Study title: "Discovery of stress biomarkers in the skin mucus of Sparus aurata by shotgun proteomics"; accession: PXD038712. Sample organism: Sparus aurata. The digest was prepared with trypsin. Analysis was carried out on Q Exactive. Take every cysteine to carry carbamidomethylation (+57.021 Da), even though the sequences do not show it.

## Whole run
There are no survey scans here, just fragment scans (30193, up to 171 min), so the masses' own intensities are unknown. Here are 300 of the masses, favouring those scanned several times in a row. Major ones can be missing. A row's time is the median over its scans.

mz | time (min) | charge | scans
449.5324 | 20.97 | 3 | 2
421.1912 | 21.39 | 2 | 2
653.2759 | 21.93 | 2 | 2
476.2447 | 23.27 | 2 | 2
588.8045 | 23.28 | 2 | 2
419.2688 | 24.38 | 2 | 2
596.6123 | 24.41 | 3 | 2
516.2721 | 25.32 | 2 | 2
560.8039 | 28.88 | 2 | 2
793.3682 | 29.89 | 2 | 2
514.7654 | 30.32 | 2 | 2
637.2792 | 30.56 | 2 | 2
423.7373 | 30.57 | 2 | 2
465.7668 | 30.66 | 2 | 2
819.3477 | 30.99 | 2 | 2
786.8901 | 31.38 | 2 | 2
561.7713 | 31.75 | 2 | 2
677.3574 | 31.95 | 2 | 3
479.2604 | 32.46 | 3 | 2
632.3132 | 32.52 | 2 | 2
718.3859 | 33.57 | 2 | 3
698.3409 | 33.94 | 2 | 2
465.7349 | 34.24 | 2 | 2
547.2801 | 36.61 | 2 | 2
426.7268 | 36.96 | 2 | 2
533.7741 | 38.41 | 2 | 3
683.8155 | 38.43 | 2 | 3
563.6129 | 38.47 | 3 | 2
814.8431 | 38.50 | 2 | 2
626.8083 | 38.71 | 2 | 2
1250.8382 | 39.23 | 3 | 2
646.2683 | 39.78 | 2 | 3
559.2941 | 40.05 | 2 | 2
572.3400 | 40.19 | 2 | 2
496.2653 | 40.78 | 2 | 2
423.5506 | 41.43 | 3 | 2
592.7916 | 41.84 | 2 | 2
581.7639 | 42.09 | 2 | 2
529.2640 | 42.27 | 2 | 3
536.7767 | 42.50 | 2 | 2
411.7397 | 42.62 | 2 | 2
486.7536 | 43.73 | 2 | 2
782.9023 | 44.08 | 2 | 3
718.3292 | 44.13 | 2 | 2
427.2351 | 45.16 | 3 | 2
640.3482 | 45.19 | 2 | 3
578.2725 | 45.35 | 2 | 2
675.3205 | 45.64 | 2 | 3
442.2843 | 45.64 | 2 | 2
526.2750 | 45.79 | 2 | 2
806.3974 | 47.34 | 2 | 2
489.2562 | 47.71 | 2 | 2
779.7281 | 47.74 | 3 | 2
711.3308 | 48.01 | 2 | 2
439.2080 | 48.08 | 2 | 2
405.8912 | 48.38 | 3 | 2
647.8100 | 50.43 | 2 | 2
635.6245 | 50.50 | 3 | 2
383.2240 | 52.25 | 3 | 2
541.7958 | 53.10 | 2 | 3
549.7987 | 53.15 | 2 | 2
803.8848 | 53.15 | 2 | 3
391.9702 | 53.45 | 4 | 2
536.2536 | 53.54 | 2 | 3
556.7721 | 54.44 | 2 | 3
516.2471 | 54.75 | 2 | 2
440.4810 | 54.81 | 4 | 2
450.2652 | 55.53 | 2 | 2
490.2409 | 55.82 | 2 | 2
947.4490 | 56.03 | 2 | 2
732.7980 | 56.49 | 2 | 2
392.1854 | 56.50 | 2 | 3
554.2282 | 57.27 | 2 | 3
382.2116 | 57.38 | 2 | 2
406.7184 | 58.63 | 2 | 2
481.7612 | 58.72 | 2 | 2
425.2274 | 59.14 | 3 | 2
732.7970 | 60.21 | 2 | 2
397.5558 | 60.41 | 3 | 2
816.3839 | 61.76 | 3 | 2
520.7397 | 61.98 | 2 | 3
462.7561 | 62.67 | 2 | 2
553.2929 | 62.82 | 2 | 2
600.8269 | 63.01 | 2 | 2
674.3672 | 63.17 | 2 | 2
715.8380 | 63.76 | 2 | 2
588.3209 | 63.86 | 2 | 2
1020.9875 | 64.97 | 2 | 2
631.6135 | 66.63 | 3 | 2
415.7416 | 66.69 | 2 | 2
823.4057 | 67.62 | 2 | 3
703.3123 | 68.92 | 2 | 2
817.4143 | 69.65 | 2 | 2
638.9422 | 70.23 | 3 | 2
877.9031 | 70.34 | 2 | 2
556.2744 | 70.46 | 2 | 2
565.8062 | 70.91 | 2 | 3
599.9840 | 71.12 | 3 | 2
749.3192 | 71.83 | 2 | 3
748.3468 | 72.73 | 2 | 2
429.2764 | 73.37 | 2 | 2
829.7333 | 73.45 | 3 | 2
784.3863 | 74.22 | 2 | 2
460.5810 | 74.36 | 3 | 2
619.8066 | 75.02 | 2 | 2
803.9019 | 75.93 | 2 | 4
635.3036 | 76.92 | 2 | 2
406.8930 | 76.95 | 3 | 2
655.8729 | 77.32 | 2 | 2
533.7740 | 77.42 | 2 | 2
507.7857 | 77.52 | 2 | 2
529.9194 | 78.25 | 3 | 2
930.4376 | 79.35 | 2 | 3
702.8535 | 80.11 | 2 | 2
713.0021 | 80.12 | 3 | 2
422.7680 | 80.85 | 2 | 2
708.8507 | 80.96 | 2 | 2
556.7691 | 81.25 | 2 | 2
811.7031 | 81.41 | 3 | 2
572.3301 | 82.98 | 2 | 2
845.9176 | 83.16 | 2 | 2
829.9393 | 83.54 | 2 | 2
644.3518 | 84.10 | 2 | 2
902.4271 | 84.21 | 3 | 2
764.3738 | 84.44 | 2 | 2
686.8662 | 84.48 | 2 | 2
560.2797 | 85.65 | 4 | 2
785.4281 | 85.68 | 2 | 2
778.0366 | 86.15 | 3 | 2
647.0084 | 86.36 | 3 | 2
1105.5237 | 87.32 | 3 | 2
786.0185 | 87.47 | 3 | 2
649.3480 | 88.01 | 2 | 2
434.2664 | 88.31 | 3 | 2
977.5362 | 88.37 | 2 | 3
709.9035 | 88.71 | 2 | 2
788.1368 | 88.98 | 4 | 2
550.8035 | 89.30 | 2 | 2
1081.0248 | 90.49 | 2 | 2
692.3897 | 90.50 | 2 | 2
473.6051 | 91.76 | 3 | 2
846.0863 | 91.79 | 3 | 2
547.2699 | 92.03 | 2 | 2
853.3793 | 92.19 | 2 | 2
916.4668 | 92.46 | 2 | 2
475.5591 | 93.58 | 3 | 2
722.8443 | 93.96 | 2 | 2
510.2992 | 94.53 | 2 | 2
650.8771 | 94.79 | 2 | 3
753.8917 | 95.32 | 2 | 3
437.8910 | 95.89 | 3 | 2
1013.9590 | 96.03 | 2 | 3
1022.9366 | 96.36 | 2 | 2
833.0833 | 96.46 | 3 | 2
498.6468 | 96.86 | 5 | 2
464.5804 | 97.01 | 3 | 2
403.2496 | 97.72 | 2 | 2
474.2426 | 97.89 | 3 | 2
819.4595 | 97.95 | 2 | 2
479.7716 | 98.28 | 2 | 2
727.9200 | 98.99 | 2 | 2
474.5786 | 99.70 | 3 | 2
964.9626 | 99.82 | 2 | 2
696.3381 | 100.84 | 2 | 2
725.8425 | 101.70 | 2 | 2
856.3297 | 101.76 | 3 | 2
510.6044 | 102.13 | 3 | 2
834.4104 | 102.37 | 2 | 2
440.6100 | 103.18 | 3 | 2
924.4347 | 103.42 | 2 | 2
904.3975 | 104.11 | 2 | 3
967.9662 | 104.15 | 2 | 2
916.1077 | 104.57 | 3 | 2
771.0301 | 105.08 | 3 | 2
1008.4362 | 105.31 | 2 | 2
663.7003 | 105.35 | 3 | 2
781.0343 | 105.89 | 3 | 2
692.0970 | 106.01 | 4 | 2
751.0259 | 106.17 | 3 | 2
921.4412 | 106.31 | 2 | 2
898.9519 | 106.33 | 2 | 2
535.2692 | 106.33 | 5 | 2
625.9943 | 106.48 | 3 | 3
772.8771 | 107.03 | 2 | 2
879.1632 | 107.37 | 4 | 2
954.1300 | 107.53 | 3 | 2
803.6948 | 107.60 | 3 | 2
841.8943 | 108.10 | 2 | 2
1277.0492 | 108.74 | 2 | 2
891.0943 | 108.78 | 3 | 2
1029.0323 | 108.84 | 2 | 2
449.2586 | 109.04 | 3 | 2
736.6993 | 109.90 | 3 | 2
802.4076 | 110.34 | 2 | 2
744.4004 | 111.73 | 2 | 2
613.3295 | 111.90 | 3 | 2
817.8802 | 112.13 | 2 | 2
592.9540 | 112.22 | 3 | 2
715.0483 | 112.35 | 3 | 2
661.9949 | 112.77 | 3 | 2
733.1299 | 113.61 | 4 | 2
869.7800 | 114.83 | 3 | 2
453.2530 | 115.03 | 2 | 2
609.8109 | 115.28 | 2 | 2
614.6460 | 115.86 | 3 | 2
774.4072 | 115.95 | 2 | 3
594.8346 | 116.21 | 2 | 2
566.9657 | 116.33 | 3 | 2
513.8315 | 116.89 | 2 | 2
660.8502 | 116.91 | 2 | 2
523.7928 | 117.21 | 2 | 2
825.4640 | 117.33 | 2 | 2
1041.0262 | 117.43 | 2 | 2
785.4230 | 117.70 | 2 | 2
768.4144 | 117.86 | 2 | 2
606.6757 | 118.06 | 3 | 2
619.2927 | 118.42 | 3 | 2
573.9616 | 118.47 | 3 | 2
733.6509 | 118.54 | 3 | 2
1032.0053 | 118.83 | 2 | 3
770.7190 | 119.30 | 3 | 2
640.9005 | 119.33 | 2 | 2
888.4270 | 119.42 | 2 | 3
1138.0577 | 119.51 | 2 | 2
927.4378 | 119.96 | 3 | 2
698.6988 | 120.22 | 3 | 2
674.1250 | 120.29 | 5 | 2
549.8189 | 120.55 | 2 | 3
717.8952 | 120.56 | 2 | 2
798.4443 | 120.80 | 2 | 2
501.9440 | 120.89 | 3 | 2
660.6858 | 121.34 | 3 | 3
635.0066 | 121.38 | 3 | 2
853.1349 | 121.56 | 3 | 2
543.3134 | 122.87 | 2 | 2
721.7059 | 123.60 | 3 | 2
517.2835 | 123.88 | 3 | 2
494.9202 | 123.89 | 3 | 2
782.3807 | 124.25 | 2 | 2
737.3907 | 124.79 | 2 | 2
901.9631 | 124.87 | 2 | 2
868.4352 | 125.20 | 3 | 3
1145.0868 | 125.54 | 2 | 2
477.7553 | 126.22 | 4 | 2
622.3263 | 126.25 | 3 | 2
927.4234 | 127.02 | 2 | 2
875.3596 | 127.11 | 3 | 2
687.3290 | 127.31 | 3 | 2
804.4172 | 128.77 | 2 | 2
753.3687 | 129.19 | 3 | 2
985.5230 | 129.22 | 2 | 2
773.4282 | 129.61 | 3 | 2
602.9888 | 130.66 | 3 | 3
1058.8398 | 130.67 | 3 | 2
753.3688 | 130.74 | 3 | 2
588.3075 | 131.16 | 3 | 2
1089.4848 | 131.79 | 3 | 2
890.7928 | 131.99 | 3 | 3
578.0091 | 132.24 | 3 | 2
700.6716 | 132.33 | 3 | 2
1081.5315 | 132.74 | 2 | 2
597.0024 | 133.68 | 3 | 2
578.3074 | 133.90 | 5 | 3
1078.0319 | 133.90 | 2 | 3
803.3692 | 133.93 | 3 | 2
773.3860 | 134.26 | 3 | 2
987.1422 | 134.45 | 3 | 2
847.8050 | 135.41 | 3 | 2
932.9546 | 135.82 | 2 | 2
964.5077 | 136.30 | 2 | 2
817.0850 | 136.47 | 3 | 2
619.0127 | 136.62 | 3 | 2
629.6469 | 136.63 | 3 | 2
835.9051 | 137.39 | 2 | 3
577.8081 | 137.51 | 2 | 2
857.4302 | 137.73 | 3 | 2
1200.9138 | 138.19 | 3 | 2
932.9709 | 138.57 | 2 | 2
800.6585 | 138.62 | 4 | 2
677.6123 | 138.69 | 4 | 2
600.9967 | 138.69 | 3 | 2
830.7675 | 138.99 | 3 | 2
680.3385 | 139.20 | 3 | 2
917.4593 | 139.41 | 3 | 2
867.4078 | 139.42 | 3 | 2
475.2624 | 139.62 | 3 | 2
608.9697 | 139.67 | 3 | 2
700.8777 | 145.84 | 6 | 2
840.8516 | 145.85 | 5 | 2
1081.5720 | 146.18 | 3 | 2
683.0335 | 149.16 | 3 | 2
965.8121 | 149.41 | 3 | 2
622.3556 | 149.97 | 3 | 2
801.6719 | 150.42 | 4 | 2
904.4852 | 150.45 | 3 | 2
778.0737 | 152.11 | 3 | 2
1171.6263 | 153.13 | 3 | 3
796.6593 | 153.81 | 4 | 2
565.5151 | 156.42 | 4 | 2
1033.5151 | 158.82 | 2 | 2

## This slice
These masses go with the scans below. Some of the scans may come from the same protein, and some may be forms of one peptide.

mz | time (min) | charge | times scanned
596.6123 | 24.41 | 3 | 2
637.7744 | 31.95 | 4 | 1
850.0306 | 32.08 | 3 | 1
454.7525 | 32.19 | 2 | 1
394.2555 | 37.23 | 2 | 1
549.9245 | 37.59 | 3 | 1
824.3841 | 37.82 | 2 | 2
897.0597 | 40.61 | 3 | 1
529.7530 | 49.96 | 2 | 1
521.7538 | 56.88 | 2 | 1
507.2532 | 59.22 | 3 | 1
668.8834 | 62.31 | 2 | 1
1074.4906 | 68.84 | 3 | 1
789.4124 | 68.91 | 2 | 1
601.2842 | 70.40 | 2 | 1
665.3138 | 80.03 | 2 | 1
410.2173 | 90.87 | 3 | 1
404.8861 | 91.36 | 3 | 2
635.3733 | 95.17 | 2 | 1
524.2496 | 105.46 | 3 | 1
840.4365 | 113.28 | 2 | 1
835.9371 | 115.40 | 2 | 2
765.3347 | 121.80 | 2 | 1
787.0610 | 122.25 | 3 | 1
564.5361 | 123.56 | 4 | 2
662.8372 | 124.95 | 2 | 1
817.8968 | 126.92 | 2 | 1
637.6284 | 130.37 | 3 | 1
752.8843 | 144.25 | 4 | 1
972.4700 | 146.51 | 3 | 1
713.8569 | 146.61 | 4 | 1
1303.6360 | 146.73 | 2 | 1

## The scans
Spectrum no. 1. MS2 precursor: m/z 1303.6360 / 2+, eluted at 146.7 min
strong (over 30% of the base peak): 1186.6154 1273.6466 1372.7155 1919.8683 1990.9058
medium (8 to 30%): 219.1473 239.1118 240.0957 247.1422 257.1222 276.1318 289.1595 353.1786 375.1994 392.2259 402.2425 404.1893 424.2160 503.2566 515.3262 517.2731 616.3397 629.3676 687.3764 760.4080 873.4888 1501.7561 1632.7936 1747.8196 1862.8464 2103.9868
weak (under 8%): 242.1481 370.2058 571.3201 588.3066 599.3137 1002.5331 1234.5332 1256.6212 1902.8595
Annotated peaks:
- 289.1595: y2 +NR
- 402.2425: y3 +L
- 515.3262: y4 +I
- 629.3676: y5 +N
- 760.4080: y6 +M
- 873.4888: y7 +L
- 1002.5331: y8 +E
- 1186.6154: y10 +PS
- 1273.6466: y11 +S
- 1372.7155: y12 +V
- 1501.7561: y13 +E
- 1632.7936: y14 +M
- 1747.8196: y15 +D
- 1862.8464: y16 +D
- 1919.8683: y17 +G
- 1990.9058: y18 +A
- 2103.9868: y19 +L
- 247.1422: b2 +VF
- 375.1994: b3 +Q
- 503.2566: b4 +Q
- 616.3397: b5 +L
- 687.3764: b6 +A
- 1234.5332: b11
- 1256.6212: y11-NH3
- 599.3137: b5-NH3
- 219.1473: a2
- 242.1481: int QL
- 257.1222: int QQ
- 276.1318: int FQ
- 370.2058: int QQL
- 404.1893: int FQQ
- 517.2731: int FQQL
Suggested sequence: VFQQLAGDDMEVSPSELMNILNR [99%]

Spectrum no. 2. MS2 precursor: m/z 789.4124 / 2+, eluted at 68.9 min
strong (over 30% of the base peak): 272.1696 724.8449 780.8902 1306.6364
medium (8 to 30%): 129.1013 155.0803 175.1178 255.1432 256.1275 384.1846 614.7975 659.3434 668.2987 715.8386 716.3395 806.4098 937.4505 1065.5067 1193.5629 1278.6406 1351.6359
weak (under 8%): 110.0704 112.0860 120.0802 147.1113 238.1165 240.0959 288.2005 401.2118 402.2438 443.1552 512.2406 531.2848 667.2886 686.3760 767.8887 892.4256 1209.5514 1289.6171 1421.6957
Annotated peaks:
- 175.1178: y1 +R
- 272.1696: y2 +P
- 401.2118: y3 +E
- 686.3760: y6 +LTA
- 1209.5514: y10
- 1421.6957: y12 +VL
- 892.4256: b7
- 1306.6364: b11
- 255.1432: y2-NH3
- 384.1846: y3-NH3
- 1289.6171: b11-NH3
- 1278.6406: a11
- 780.8902: precursor-NH3(2+)
- 112.0860: imm(R-NH3)
Suggested sequence: RVLYACELTAEPR [99%]
Probably co-isolated: GAPGTQQMFQENIR, charge 2, m/z 788.88; its peaks: y2 288.2005, y3 402.2438, b6 512.2406, y4 531.2848, y5 659.3434, y6 806.4098, y7 937.4505, y8 1065.5067, y9 1193.5629, y11 1351.6359

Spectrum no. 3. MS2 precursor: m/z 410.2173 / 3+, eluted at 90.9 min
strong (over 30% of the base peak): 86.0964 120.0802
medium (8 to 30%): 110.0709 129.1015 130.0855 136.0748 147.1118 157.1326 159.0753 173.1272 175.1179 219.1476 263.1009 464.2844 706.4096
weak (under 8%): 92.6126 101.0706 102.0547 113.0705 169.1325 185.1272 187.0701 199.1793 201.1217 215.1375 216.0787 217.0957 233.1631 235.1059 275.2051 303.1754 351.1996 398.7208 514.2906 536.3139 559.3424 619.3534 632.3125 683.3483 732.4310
Annotated peaks:
- 147.1118: y1 +K
- 275.2051: y2 +K
- 536.3139: y4 +NF
- 683.3483: y5 +M(ox)
- 398.7208: y6(2+) +I
- 129.1015: y1-H2O
- 130.0855: y1-NH3
- 619.3534: y5-CH4SO
- 732.4310: y6-CH4SO
- 219.1476: a2
- 157.1326: int AI-CO
- 159.0753: int DA-CO
- 185.1272: int AI
- 187.0701: int DA
- 235.1059: int FD-CO
- 263.1009: int FD
- 86.0964: imm(L/I)
- 120.0802: imm(F)
Suggested sequence: VFDAIM(ox)NFKK [99%]

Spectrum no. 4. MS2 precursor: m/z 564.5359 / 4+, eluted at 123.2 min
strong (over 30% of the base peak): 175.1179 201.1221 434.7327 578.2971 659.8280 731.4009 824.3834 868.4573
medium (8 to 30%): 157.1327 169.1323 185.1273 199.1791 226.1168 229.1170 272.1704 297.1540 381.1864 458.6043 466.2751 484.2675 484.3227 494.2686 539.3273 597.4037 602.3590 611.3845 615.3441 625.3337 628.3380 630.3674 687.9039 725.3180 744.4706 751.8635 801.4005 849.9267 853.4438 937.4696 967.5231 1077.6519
Annotated peaks:
- 175.1179: y1 +R
- 602.3590: y5
- 731.4009: y6 +E
- 868.4573: y7 +H
- 434.7327: y7(2+)
- 967.5231: y8 +V
- 484.2675: y8(2+)
- 578.2971: y10(2+) +GM
- 659.8280: y11(2+) +Y
- 381.1864: b4
- 494.2686: b5 +I
- 824.3834: b9
- 937.4696: b10 +I
- 226.1168: b3-H2O
- 466.2751: a5
- 201.1221: int SL
- 229.1170: int DI
Suggested sequence: VGSHITGGDIYGMVHENSLIR [99%]

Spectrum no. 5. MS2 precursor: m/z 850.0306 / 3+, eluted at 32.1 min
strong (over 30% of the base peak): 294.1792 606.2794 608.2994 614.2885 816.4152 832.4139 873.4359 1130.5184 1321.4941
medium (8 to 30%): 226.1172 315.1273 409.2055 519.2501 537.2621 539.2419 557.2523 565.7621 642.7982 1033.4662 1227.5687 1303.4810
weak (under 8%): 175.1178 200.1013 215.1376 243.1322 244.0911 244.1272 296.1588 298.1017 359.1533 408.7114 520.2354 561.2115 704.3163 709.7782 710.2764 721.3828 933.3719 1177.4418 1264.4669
Annotated peaks:
- 175.1178: y1 +R
- 519.2501: y4 +TNE
- 606.2794: y5 +S
- 816.4152: y7 +PI
- 408.7114: y7(2+)
- 873.4359: y8 +G
- 1033.4662: y9 +C
- 1130.5184: y10 +P
- 565.7621: y10(2+)
- 1227.5687: y11 +P
- 614.2885: y11(2+)
- 642.7982: y12(2+) +G
- 244.1272: b2 +DK
- 359.1533: b3 +D
- 561.2115: b5 +SD
- 933.3719: b8 +KED
- 1177.4418: b10 +ED
- 1264.4669: b11 +S
- 1321.4941: b12 +G
- 709.7782: b13(2+) +P
- 557.2523: y10-NH3(2+)
- 226.1172: b2-H2O
- 1303.4810: b12-H2O
- 244.0911: int NE
- 710.2764: b13(2+) iso1
Suggested sequence: DKDSDKEDEDSGPPCGPISTNER [99%]

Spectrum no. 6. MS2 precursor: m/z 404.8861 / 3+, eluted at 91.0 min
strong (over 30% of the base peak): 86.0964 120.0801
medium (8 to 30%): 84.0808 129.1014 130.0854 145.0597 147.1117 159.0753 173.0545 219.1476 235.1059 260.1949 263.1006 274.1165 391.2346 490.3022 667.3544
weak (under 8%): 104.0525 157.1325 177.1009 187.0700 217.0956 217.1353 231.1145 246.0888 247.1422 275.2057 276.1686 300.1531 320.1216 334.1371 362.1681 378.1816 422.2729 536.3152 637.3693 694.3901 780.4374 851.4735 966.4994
Relative to scan 3, the neutral mass is about 15.99 Da lighter. The peaks in common include that scan's y1, y2 and y4. Shifted by that mass: that scan's y5 to 667.3544.
Annotated peaks:
- 147.1117: y1 +K
- 275.2057: y2 +K
- 422.2729: y3 +F
- 536.3152: y4 +N
- 667.3544: y5 +M
- 780.4374: y6 +I
- 851.4735: y7 +A
- 966.4994: y8 +D
- 247.1422: b2 +VF
- 362.1681: b3 +D
- 129.1014: y1-H2O
- 130.0854: y1-NH3
- 219.1476: a2
- 159.0753: int DA-CO
- 187.0700: int DA
- 235.1059: int FD-CO
- 246.0888: int MN
- 263.1006: int FD
- 276.1686: int FK
- 300.1531: int DAI
- 334.1371: int FDA
- 84.0808: imm(K-NH3)
- 86.0964: imm(L/I)
- 104.0525: imm(M)
- 120.0801: imm(F)
Suggested sequence: VFDAIMNFKK [99%]

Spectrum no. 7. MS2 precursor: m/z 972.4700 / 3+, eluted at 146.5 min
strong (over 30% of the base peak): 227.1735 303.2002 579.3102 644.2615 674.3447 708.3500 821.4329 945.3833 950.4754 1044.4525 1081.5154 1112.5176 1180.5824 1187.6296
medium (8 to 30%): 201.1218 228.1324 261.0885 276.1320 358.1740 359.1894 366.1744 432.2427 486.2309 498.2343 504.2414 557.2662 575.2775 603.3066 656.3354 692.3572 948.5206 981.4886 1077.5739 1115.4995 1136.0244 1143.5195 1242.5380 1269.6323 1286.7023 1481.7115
Annotated peaks:
- 303.2002: y3 +GVK
- 432.2427: y4 +E
- 579.3102: y5 +F
- 708.3500: y6 +E
- 821.4329: y7 +L
- 950.4754: y8 +E
- 1081.5154: y9 +M
- 1180.5824: y10 +V
- 1481.7115: y13 +SDV
- 1112.5176: y20(2+)
- 359.1894: b4
- 692.3572: b7 +YVA
- 504.2414: b5-H2O
- 603.3066: b6-H2O
- 674.3447: b7-H2O
- 201.1218: int TV
- 261.0885: int ME
- 366.1744: int PPGN
- 644.2615: int PPGNYD
Suggested sequence: GTVTYVAPPGNYDVSDVVMELEFEGVK [90%]

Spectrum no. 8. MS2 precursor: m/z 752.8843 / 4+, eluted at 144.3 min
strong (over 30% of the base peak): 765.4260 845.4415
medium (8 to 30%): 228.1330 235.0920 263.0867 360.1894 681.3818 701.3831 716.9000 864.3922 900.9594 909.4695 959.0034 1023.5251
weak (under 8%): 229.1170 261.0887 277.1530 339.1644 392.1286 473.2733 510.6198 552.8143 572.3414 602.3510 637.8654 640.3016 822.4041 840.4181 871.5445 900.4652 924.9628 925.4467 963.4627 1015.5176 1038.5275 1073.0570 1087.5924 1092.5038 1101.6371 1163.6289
Annotated peaks:
- 552.8143: y10(2+)
- 602.3510: y11(2+) +V
- 637.8654: y12(2+) +A
- 681.3818: y13(2+) +S
- 716.9000: y14(2+) +A
- 765.4260: y15(2+) +P
- 510.6198: y15(3+)
- 845.4415: y16(2+) +C
- 909.4695: y17(2+) +Q
- 959.0034: y18(2+) +V
- 1023.5251: y19(2+) +E
- 1073.0570: y20(2+) +V
- 263.0867: b2 +MM
- 392.1286: b3 +E
- 864.3922: b7
- 963.4627: b8 +V
- 1092.5038: b9 +E
- 1087.5924: y10-NH3
- 900.4652: y17-H2O(2+)
- 900.9594: y17-NH3(2+)
- 235.0920: a2
- 228.1330: int VQ
- 229.1170: int VE
- 261.0887: int ME
- 277.1530: int YL
- 360.1894: int PVY
- 473.2733: int PVYL
- 572.3414: int PVYLV
- 701.3831: int PVYLVE
Suggested sequence: MMEPVYLVEVQCPASAVGGIYGVLNRR [99%]

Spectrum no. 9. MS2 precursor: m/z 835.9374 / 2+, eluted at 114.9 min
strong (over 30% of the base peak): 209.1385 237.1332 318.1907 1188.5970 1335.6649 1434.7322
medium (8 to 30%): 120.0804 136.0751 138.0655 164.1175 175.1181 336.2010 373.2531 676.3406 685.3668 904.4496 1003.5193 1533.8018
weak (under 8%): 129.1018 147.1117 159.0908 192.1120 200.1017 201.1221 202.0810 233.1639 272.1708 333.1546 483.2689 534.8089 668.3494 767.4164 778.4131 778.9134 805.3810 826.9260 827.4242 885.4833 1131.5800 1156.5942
Annotated peaks:
- 147.1117: y1 +K
- 685.3668: y7
- 885.4833: y9 +TV
- 1156.5942: y12 +DGV
- 778.9134: y16(2+)
- 202.0810: b2 +NS
- 129.1018: y1-H2O
- 826.9260: precursor-H2O(2+)
- 827.4242: precursor-NH3(2+)
Suggested sequence: NSVTLDGVTVPMGPGVK [90%]

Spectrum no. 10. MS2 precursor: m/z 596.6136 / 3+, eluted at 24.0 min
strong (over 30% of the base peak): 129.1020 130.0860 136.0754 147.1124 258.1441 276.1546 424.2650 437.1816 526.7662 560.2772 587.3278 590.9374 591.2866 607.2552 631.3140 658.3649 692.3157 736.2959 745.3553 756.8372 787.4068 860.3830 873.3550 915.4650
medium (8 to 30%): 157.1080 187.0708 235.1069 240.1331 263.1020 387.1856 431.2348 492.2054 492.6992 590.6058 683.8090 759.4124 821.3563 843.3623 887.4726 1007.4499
Annotated peaks:
- 147.1124: y1 +K
- 276.1546: y2 +E
- 607.2552: y5 +SDE
- 736.2959: y6 +E
- 873.3550: y7 +H
- 437.1816: y7(2+)
- 424.2650: b4
- 587.3278: b5 +Y
- 658.3649: b6 +A
- 787.4068: b7 +E
- 915.4650: b8 +Q
- 526.7662: b9(2+) +H
- 591.2866: b10(2+) +E
- 692.3157: b12(2+) +SD
- 756.8372: b13(2+) +E
- 821.3563: b14(2+) +E
- 129.1020: y1-H2O
- 130.0860: y1-NH3
- 258.1441: y2-H2O
- 387.1856: y3-H2O
- 492.2054: y8-H2O(2+)
- 492.6992: y8-NH3(2+)
- 683.8090: b12-NH3(2+)
- 759.4124: a7
- 887.4726: a8
- 590.6058: precursor-H2O(3+)
- 590.9374: precursor-NH3(3+)
- 235.1069: int YA
- 136.0754: imm(Y)
Suggested sequence: RPAVYAEQHESDEEK [99%]

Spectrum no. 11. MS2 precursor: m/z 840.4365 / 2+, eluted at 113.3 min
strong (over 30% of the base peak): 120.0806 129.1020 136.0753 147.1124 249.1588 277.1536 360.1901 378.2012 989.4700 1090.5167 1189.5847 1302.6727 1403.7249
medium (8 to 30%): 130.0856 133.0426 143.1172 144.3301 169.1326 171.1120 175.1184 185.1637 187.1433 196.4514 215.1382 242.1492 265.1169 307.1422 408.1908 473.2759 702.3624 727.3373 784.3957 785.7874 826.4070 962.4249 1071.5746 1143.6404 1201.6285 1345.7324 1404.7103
Annotated peaks: -
Suggested sequence: not identified

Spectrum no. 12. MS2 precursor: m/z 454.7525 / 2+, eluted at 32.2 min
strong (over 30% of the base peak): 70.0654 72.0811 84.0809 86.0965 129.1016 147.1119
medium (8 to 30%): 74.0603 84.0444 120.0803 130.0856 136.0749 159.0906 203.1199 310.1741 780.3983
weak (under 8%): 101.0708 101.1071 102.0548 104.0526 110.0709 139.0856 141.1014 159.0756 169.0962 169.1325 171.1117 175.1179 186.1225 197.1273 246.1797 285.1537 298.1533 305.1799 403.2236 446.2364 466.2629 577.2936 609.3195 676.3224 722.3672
Annotated peaks:
- 147.1119: y1 +K
- 310.1741: y2 +Y
- 466.2629: y4 +GV
- 780.3983: y6 +WQ
- 129.1016: y1-H2O
- 130.0856: y1-NH3
- 577.2936: y5-NH3
- 298.1533: b2-NH3
- 101.1071: a1
- 446.2364: precursor-NH3(2+)
- 285.1537: int QGV
- 72.0811: imm(V)
- 84.0444: imm(Q-NH3)
- 84.0809: imm(K-NH3)
- 101.0708: imm(Q)
- 136.0749: imm(Y)
- 159.0906: imm(W)
Suggested sequence: KWQGVYK [99%]

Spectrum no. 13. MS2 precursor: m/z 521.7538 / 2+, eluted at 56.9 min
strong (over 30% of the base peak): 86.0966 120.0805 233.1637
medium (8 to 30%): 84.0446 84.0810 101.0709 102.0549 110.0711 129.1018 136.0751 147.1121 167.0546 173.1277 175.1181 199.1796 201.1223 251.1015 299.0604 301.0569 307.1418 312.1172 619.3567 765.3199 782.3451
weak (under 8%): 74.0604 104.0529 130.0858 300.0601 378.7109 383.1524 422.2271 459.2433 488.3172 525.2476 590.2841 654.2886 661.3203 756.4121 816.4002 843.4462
Annotated peaks:
- 147.1121: y1 +K
- 307.1418: y2 +C
- 525.2476: y4 +AF
- 654.2886: y5 +E
- 782.3451: y6 +Q
- 129.1018: y1-H2O
- 130.0858: y1-NH3
- 765.3199: y6-NH3
- 233.1637: a2
- 84.0446: imm(E-H2O)
- 84.0810: imm(K-NH3)
- 86.0966: imm(L/I)
- 101.0709: imm(Q)
- 102.0549: imm(E)
- 120.0805: imm(F)
Suggested sequence: FIQEAFCK [99%]
Probably co-isolated: SLSHMLTVR, charge 2, m/z 522.29; its peaks: y1 175.1181, b2 201.1223, y4 488.3172, y5 619.3567, y6 756.4121, y7 843.4462

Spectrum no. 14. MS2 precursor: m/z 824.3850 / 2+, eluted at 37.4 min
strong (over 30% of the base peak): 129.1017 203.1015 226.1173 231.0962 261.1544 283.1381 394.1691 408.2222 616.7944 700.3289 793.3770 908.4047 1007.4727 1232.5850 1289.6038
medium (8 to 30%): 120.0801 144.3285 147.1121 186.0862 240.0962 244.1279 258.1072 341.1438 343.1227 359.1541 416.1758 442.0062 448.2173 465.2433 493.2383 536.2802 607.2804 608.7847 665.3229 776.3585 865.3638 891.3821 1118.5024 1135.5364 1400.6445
Annotated peaks:
- 147.1121: y1 +K
- 261.1544: y2 +N
- 408.2222: y3 +F
- 536.2802: y4 +Q
- 665.3229: y5 +E
- 793.3770: y6 +Q
- 908.4047: y7 +D
- 1007.4727: y8 +V
- 1135.5364: y9 +Q
- 1232.5850: y10 +P
- 616.7944: y10(2+)
- 1289.6038: y11 +G
- 231.0962: b2 +TE
- 359.1541: b3 +Q
- 416.1758: b4 +G
- 129.1017: y1-H2O
- 244.1279: y2-NH3
- 776.3585: y6-NH3
- 891.3821: y7-NH3
- 1118.5024: y9-NH3
- 1400.6445: y12-NH3
- 700.3289: y12-H2O(2+)
- 341.1438: b3-H2O
- 203.1015: a2
- 186.0862: int QG
- 226.1173: int PQ
- 240.0962: int EQ-H2O
- 258.1072: int EQ
- 283.1381: int QGP
- 120.0801: imm(F)
Suggested sequence: TEQGPQVDQEQFNK [99%]

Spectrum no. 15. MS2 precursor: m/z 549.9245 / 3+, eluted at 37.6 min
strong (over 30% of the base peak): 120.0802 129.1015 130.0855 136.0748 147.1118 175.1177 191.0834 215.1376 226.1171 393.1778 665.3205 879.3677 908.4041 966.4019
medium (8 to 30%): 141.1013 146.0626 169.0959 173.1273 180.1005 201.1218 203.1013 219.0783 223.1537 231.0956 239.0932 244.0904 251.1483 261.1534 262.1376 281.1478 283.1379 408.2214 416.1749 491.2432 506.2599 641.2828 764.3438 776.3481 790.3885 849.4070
Same neutral mass as scan 14, at another charge and at about the same time. The peaks in common include scan 14's b2, b4, y1, y2, y3, y5 and y7.
Annotated peaks:
- 147.1118: y1 +K
- 261.1534: y2 +N
- 408.2214: y3 +F
- 665.3205: y5 +EQ
- 908.4041: y7 +DQ
- 231.0956: b2 +TE
- 416.1749: b4 +QG
- 641.2828: b6 +PQ
- 129.1015: y1-H2O
- 130.0855: y1-NH3
- 776.3481: y6-NH3
- 966.4019: b9-NH3
- 203.1013: a2
- 283.1379: int QGP
- 120.0802: imm(F)
Suggested sequence: TEQGPQVDQEQFNK [99%]

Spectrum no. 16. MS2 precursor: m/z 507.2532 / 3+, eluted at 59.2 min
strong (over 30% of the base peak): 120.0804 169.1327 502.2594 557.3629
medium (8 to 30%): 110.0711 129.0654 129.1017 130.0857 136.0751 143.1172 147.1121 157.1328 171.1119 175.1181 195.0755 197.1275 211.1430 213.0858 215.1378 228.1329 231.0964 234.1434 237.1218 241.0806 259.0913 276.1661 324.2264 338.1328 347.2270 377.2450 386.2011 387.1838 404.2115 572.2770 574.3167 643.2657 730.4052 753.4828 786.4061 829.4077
Annotated peaks:
- 147.1121: y1 +K
- 404.2115: y3 +QE
- 574.3167: y5 +AV
- 730.4052: y7 +GV
- 643.2657: b6
- 129.1017: y1-H2O
- 130.0857: y1-NH3
- 386.2011: y3-H2O
- 387.1838: y3-NH3
- 215.1378: a2
- 228.1329: int GVA
- 120.0804: imm(F)
Suggested sequence: IEDGNNFGVAVQEK [90%]

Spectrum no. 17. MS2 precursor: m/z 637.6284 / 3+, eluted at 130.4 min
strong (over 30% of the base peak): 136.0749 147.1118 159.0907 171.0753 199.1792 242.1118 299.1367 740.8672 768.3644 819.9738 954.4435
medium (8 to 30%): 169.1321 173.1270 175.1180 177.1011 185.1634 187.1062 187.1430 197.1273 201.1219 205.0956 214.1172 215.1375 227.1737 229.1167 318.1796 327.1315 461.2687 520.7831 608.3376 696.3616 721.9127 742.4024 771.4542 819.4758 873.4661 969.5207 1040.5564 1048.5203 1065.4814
Annotated peaks:
- 147.1118: y1 +K
- 461.2687: y4 +SQV
- 608.3376: y5 +F
- 768.3644: y6 +C
- 954.4435: y7 +W
- 171.0753: b2 +(ac)-AG
- 242.1118: b3 +A
- 299.1367: b4 +G
- 1065.4814: y8-NH3
- 214.1172: a3
- 159.0907: imm(W)
Suggested sequence: (ac)-AGAGGGTSDLQWCFSQVK [90%]

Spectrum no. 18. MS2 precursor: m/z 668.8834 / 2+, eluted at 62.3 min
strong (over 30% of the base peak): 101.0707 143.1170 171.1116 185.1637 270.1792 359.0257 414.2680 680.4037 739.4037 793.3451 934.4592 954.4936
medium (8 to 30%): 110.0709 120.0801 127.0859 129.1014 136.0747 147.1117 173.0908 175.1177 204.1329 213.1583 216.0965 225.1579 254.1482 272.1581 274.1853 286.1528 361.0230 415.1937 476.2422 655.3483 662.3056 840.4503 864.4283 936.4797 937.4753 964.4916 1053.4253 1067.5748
Annotated peaks:
- 147.1117: y1 +K
- 204.1329: y2 +G
- 414.2680: y4 +PI
- 739.4037: y7 +PNN
- 840.4503: y8 +T
- 954.4936: y9 +N
- 1067.5748: y10 +I
- 171.1116: b2 +AV
- 270.1792: b3 +V
- 129.1014: y1-H2O
- 936.4797: y9-H2O
- 937.4753: y9-NH3
- 143.1170: a2
- 185.1637: int VI-CO
- 213.1583: int VI
- 216.0965: int NT
Suggested sequence: AVVINTPNNPIGK [99%]

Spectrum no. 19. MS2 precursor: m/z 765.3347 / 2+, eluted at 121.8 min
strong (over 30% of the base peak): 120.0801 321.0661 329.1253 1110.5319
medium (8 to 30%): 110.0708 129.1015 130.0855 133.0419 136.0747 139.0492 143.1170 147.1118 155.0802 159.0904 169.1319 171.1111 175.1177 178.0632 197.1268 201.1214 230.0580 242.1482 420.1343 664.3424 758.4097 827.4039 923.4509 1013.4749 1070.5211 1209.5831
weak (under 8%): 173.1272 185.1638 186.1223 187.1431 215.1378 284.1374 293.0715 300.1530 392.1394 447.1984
Annotated peaks:
- 175.1177: y1 +R
- 664.3424: y6
- 827.4039: y7 +Y
- 1013.4749: y8 +W
- 1110.5319: y9 +P
- 321.0661: b2 +CC
- 420.1343: b3 +V
- 133.0419: a1
- 293.0715: a2
- 392.1394: a3
- 169.1319: int VP-CO
- 197.1268: int VP
- 284.1374: int PW
- 447.1984: int PWY
- 136.0747: imm(Y)
- 159.0904: imm(W)
Suggested sequence: CCVPWYIMTSGR [99%]

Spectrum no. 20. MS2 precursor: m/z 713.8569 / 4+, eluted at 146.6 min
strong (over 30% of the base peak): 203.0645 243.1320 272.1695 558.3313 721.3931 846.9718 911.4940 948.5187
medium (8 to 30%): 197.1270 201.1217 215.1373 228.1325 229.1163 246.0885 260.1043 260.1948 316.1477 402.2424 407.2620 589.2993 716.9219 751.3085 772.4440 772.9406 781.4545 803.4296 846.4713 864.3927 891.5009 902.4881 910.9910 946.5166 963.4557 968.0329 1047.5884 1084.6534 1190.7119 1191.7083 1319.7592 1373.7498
Annotated peaks:
- 402.2424: y3 +LNR
- 558.3313: y5 +GV
- 721.3931: y6 +Y
- 891.5009: y8 +GI
- 948.5187: y9 +G
- 1047.5884: y10 +V
- 1373.7498: y14
- 751.3085: b6
- 864.3927: b7 +L
- 963.4557: b8 +V
- 228.1325: int AVG
Suggested sequence: MMEPVYLVEVQCPASAVGGIYGVLNR [90%]

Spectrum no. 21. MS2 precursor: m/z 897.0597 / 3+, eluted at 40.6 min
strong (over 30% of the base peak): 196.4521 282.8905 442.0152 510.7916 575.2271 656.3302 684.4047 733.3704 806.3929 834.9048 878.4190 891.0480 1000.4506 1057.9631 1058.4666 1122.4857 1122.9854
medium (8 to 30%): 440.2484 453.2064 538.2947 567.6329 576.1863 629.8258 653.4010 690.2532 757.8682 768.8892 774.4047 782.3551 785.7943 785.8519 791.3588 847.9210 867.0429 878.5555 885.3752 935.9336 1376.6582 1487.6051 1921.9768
Annotated peaks:
- 757.8682: y13(2+)
- 806.3929: y14(2+) +P
- 834.9048: y15(2+) +G
- 878.4190: y16(2+) +S
- 935.9336: y17(2+) +D
- 1000.4506: y18(2+) +E
- 1057.9631: y19(2+) +D
- 1122.4857: y20(2+) +E
- 791.3588: y21(3+) +K
- 575.2271: b5
- 690.2532: b6 +D
- 891.0480: precursor-H2O(3+)
- 1058.4666: y19(2+) iso1
- 1122.9854: y20(2+) iso1
Suggested sequence: DSDKEDEDSGPPCGPISTNERVER [90%]

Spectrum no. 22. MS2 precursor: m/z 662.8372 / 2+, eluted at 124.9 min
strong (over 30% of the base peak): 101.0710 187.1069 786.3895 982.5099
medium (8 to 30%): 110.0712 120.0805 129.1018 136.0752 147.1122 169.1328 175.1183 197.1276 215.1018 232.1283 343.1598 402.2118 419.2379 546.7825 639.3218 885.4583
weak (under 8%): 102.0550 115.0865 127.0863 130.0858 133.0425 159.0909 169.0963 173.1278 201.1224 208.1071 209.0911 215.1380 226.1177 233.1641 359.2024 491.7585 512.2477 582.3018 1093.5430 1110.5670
Annotated peaks:
- 175.1183: y1 +R
- 419.2379: y3 +PF
- 582.3018: y4 +Y
- 639.3218: y5 +G
- 786.3895: y6 +F
- 885.4583: y7 +V
- 982.5099: y8 +P
- 491.7585: y8(2+)
- 1110.5670: y9 +Q
- 215.1018: b2 +DV
- 343.1598: b3 +Q
- 402.2118: y3-NH3
- 1093.5430: y9-NH3
- 187.1069: a2
- 169.1328: int PV-CO
- 197.1276: int PV
- 226.1177: int QP
- 101.0710: imm(Q)
- 120.0805: imm(F)
- 136.0752: imm(Y)
Suggested sequence: DVQPVFGYPFR [99%]

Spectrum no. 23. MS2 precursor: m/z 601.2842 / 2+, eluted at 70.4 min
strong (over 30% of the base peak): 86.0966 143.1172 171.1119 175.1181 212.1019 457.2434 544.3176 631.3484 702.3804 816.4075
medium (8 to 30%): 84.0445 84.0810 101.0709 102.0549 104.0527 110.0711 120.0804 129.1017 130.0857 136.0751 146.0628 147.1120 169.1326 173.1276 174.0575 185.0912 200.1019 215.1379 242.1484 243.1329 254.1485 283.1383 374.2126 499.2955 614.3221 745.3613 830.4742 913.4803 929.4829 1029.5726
Annotated peaks:
- 175.1181: y1 +R
- 374.2126: y3 +AQ
- 544.3176: y5 +GL
- 631.3484: y6 +S
- 702.3804: y7 +A
- 913.4803: y9 +PN
- 457.2434: y9(2+)
- 174.0575: b1 +(ac)-M
- 614.3221: y6-NH3
- 146.0628: a1
- 242.1484: int GLA
- 283.1383: int PNA
- 84.0445: imm(Q-NH3)
- 86.0966: imm(L/I)
- 101.0709: imm(Q)
- 104.0527: imm(M)
Suggested sequence: (ac)-MDPNASGLAQR [99%]

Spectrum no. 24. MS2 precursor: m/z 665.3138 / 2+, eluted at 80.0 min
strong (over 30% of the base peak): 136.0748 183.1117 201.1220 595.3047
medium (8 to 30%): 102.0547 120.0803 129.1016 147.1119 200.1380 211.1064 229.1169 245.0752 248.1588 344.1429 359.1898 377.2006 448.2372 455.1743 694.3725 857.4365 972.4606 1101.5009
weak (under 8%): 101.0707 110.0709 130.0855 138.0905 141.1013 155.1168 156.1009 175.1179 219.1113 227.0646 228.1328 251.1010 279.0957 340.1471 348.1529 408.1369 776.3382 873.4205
Annotated peaks:
- 147.1119: y1 +K
- 248.1588: y2 +T
- 377.2006: y3 +E
- 448.2372: y4 +A
- 595.3047: y5 +F
- 694.3725: y6 +V
- 857.4365: y7 +Y
- 972.4606: y8 +D
- 1101.5009: y9 +E
- 229.1169: b2 +EV
- 129.1016: y1-H2O
- 130.0855: y1-NH3
- 359.1898: y3-H2O
- 211.1064: b2-H2O
- 340.1471: b3-H2O
- 455.1743: b4-H2O
- 102.0547: a1
- 201.1220: a2
- 219.1113: int FA
- 227.0646: int ED-H2O
- 245.0752: int ED
- 251.1010: int DY-CO
- 279.0957: int DY
- 344.1429: int VED
- 348.1529: int FAE
- 408.1369: int EDY
- 120.0803: imm(F)
- 136.0748: imm(Y)
Suggested sequence: EVEDYVFAETK [99%]

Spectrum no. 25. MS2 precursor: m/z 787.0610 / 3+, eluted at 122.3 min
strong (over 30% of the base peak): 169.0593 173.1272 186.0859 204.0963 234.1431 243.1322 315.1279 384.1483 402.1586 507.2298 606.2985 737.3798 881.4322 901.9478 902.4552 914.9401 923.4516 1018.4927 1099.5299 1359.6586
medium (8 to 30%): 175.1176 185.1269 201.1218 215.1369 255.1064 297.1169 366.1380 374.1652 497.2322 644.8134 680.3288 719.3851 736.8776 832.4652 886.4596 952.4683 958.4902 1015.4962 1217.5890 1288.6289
Annotated peaks:
- 234.1431: y2 +SK
- 881.4322: y9
- 1018.4927: y10 +H
- 1217.5890: y12 +AQ
- 1288.6289: y13 +A
- 644.8134: y13(2+)
- 1359.6586: y14 +A
- 680.3288: y14(2+)
- 736.8776: y15(2+) +I
- 315.1279: b3 +(ac)-SGQ
- 402.1586: b4 +S
- 201.1218: y4-NH3(2+)
- 169.0593: b2-H2O
- 297.1169: b3-H2O
- 384.1483: b4-H2O
- 497.2322: b5-H2O
- 374.1652: a4
- 185.1269: int IA
- 186.0859: int GQ
- 215.1369: int IT
- 737.3798: y15(2+) iso1
Suggested sequence: (ac)-SGQSITDRIAAAQHSMTGSAISK [85%]; alternatively (ac)-SGQSLTDRIAAAQHSMTGSAISK [5%]
The I/L forms fit the peaks equally well.

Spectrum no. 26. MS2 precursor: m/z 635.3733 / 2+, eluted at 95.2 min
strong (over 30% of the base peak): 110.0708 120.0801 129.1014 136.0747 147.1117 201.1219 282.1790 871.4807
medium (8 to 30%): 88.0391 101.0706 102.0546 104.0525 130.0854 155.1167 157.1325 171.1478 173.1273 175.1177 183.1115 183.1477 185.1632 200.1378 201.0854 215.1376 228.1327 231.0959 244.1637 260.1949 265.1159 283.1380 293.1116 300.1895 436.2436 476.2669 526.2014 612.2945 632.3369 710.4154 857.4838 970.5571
Annotated peaks:
- 147.1117: y1 +K
- 260.1949: y2 +L
- 476.2669: y4 +SE
- 871.4807: y8
- 436.2436: y8(2+)
- 970.5571: y9 +V
- 201.1219: b2 +LS
- 300.1895: b3 +V
- 129.1014: y1-H2O
- 130.0854: y1-NH3
- 183.1115: b2-H2O
- 282.1790: b3-H2O
- 173.1273: a2
- 200.1378: int NI-CO
- 228.1327: int NI
- 283.1380: int PAN
- 612.2945: int PANISE
- 102.0546: imm(E)
Suggested sequence: LSVVPANISELK [99%]

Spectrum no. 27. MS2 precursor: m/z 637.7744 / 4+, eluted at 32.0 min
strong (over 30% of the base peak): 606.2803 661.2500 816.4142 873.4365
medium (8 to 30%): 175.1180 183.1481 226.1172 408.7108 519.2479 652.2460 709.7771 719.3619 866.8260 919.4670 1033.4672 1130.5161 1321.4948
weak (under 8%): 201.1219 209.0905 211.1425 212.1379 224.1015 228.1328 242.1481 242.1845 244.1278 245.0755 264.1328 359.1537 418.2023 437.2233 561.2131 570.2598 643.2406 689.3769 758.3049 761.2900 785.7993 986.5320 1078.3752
The same neutral mass as scan 5, at another charge and at about the same time. Shared peaks include scan 5's y1, y4, y5, y7, y7(2+), y8, y9 and y10.
Annotated peaks:
- 175.1180: y1 +R
- 418.2023: y3 +NE
- 519.2479: y4 +T
- 606.2803: y5 +S
- 719.3619: y6 +I
- 816.4142: y7 +P
- 408.7108: y7(2+)
- 873.4365: y8 +G
- 437.2233: y8(2+)
- 1033.4672: y9 +C
- 1130.5161: y10 +P
- 244.1278: b2 +DK
- 359.1537: b3 +D
- 561.2131: b5 +SD
- 1321.4948: b12
- 661.2500: b12(2+)
- 709.7771: b13(2+) +P
- 758.3049: b14(2+) +P
- 866.8260: b16(2+) +CG
- 226.1172: b2-H2O
- 652.2460: b12-H2O(2+)
- 183.1481: int PI-CO
- 201.1219: int IS
- 211.1425: int PI
- 245.0755: int ED
Suggested sequence: DKDSDKEDEDSGPPCGPISTNER [99%]

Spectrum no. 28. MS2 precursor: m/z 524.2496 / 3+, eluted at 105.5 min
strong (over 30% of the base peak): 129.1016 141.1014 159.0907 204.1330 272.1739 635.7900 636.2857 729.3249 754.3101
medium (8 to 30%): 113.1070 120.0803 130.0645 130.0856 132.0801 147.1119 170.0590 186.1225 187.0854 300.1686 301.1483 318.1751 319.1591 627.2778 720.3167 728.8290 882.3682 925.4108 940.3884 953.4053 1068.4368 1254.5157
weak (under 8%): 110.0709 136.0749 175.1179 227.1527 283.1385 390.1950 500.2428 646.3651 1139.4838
Annotated peaks:
- 147.1119: y1 +K
- 204.1330: y2 +G
- 319.1591: y3 +N(deam)
- 390.1950: y4 +A
- 636.2857: y11(2+)
- 729.3249: y12(2+) +W
- 300.1686: b2 +LW
- 129.1016: y1-H2O
- 130.0856: y1-NH3
- 186.1225: y2-H2O
- 301.1483: y3-H2O
- 187.0854: y4-NH3(2+)
- 627.2778: y11-H2O(2+)
- 720.3167: y12-H2O(2+)
- 272.1739: a2
- 120.0803: imm(F)
- 136.0749: imm(Y)
- 159.0907: imm(W)
Suggested sequence: LWGDRYFDQAN(deam)GK [85%]

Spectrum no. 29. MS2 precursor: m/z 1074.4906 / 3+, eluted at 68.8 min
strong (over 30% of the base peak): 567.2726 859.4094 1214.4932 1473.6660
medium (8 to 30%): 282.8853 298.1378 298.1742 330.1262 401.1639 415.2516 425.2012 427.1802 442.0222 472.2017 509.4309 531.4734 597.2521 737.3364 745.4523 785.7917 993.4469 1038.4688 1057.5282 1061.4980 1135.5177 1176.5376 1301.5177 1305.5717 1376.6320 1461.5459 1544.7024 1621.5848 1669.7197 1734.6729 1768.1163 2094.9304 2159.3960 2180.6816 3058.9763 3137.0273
Annotated peaks:
- 859.4094: y9
- 1061.4980: y11 +TT
- 1176.5376: y12 +D
- 1305.5717: y13 +E
- 1473.6660: y15 +PA
- 737.3364: y15(2+)
- 1544.7024: y16 +A
- 401.1639: b4
- 472.2017: b5 +A
- 1038.4688: b11
- 1135.5177: b12 +P
- 298.1378: int EAP
- 330.1262: int AEE
- 425.2012: int PPTE
- 427.1802: int EEAP
- 567.2726: int PPTEAA
Suggested sequence: AAEEAPPTEAAPAEEAAAAPAEDTTPAASEGEAK [90%]

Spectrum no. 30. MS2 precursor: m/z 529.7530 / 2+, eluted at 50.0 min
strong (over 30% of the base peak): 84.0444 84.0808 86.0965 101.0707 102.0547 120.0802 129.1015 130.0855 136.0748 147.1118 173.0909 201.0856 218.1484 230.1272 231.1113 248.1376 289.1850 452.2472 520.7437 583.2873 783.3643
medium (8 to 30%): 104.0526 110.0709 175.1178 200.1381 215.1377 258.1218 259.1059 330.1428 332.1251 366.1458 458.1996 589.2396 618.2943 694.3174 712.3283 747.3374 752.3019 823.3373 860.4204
Annotated peaks:
- 147.1118: y1 +K
- 218.1484: y2 +A
- 289.1850: y3 +A
- 452.2472: y4 +Y
- 583.2873: y5 +M
- 712.3283: y6 +E
- 783.3643: y7 +A
- 129.1015: y1-H2O
- 130.0855: y1-NH3
- 200.1381: y2-H2O
- 694.3174: y6-H2O
- 258.1218: b2-H2O
- 259.1059: b2-NH3
- 330.1428: b3-NH3
- 458.1996: b4-H2O
- 589.2396: b5-H2O
- 752.3019: b6-H2O
- 823.3373: b7-H2O
- 101.0707: a1
- 248.1376: a2
- 520.7437: precursor-H2O(2+)
- 173.0909: int AE-CO
- 201.0856: int AE
- 332.1251: int AEM
- 366.1458: int MYA
- 84.0444: imm(E-H2O)
- 84.0808: imm(K-NH3)
- 102.0547: imm(E)
- 104.0526: imm(M)
- 120.0802: imm(F)
- 136.0748: imm(Y)
Suggested sequence: QFAEMYAAK [99%]

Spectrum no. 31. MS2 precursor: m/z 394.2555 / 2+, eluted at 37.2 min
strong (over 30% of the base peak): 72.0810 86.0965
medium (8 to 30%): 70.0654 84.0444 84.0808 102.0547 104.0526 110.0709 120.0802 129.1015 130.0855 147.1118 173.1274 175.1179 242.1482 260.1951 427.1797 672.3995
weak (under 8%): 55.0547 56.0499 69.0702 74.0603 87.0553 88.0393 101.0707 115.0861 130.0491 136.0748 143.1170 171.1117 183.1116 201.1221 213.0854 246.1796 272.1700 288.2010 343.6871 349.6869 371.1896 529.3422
Annotated peaks:
- 175.1179: y1 +R
- 288.2010: y2 +L
- 74.0603: a1
- 86.0965: imm(L/I)
Suggested sequence: TALLTLR [40%]

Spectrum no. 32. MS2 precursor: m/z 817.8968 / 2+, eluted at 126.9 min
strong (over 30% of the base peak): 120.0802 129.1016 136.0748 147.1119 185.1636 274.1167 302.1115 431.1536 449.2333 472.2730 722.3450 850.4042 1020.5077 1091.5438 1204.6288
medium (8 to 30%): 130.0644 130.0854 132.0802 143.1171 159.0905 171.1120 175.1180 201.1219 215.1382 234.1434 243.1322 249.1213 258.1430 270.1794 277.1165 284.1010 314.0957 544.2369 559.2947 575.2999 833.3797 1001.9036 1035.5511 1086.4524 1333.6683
Annotated peaks:
- 147.1119: y1 +K
- 234.1434: y2 +S
- 449.2333: y4 +SQ
- 722.3450: y6 +CI
- 850.4042: y7 +Q
- 1020.5077: y9 +GL
- 1091.5438: y10 +A
- 1204.6288: y11 +L
- 1333.6683: y12 +E
- 302.1115: b2 +DW
- 431.1536: b3 +E
- 544.2369: b4 +L
- 129.1016: y1-H2O
- 130.0854: y1-NH3
- 833.3797: y7-NH3
- 284.1010: b2-H2O
- 274.1167: a2
- 143.1171: int GL-CO
- 171.1120: int GL
- 201.1219: int IS
- 215.1382: int EL-CO
- 243.1322: int EL
- 159.0905: imm(W)
Suggested sequence: DWELAGLQCISQSK [99%]

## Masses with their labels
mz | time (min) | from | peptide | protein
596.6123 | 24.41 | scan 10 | RPAVYAEQHESDEEK | capns1a
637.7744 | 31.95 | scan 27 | DKDSDKEDEDSGPPCGPISTNER | PSME1
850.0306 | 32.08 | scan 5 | DKDSDKEDEDSGPPCGPISTNER | PSME1
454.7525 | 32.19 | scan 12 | KWQGVYK | capns1a
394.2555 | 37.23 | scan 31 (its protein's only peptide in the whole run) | TALLTLR (only a guess) | SYDE1, if the peptide is right (rests on one peptide)
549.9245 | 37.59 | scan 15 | TEQGPQVDQEQFNK | ALDH2
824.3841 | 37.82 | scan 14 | TEQGPQVDQEQFNK | ALDH2
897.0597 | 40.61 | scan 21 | DSDKEDEDSGPPCGPISTNERVER | PSME1
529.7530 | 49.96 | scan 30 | QFAEMYAAK | EEF2
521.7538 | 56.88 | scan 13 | FIQEAFCK | KYAT1
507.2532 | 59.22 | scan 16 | IEDGNNFGVAVQEK | PSME1
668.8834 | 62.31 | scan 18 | AVVINTPNNPIGK | KYAT1
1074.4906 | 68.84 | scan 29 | AAEEAPPTEAAPAEEAAAAPAEDTTPAASEGEAK | marcksl1a
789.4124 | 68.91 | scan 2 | RVLYACELTAEPR | EEF2
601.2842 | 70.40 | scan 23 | (ac)-MDPNASGLAQR | UAP1
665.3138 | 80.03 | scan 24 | EVEDYVFAETK | API5
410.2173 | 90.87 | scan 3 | VFDAIM(ox)NFKK | EEF2
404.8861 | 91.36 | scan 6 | VFDAIMNFKK | EEF2
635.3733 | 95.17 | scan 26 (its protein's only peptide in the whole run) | LSVVPANISELK | RSU1 (rests on one peptide)
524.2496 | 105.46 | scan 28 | LWGDRYFDQAN(deam)GK | EEF2
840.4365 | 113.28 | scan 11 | unknown | -
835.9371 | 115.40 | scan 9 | NSVTLDGVTVPMGPGVK | PARP2
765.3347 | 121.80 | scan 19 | CCVPWYIMTSGR | UAP1
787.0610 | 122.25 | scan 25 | (ac)-SGQSITDRIAAAQHSMTGSAISK | si:ch211-200p22.4
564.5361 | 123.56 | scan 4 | VGSHITGGDIYGMVHENSLIR | ATP6V1A
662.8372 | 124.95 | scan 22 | DVQPVFGYPFR | sypl2a
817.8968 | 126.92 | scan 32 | DWELAGLQCISQSK | UAP1
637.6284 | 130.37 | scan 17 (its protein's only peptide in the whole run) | (ac)-AGAGGGTSDLQWCFSQVK | Serine/threonine-protein phosphatase 2A 55 kDa regulatory subunit B (A0A671XV86) (rests on one peptide)
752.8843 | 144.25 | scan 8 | MMEPVYLVEVQCPASAVGGIYGVLNRR | EEF2
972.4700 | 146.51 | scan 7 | GTVTYVAPPGNYDVSDVVMELEFEGVK | ATP6V1A
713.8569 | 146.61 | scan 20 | MMEPVYLVEVQCPASAVGGIYGVLNR | EEF2
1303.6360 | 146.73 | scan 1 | VFQQLAGDDMEVSPSELMNILNR | capns1a

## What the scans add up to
- Scans 1, 10 and 12: 3 peptides of Calpain small 1a (capns1a, U5YQT2). These scans cover residues 33-47, 52-74 and 121-127 of its 216 residues.
- Scans 2, 3, 6, 8, 20, 28 and 30: 6 peptides of Elongation factor 2 (EEF2, A0A671UK57). These scans cover residues 229-237, 262-274, 302-311 and 729-768 of its 860 residues.
- Scans 4 and 7: 2 peptides of H(+)-transporting two-sector ATPase (ATP6V1A, A0A671W5Z2). These scans cover residues 144-164 and 175-201 of its 618 residues.
- Scans 5, 16, 21 and 27: 3 peptides of Proteasome activator complex subunit 1 (PSME1, A0A671VJZ2). These scans cover residues 88-113 and 143-156 of its 250 residues.
- Scans 13 and 18: 2 peptides of Kynurenine--oxoglutarate transaminase 3 (KYAT1, A0A671W3U3). These scans cover residues 71-78 and 202-214 of its 470 residues.
- Scans 19, 23 and 32: 3 peptides of UDP-N-acetylhexosamine pyrophosphorylase (UAP1, A0A671W0J6). These scans cover residues 1-11, 90-103 and 159-170 of its 524 residues.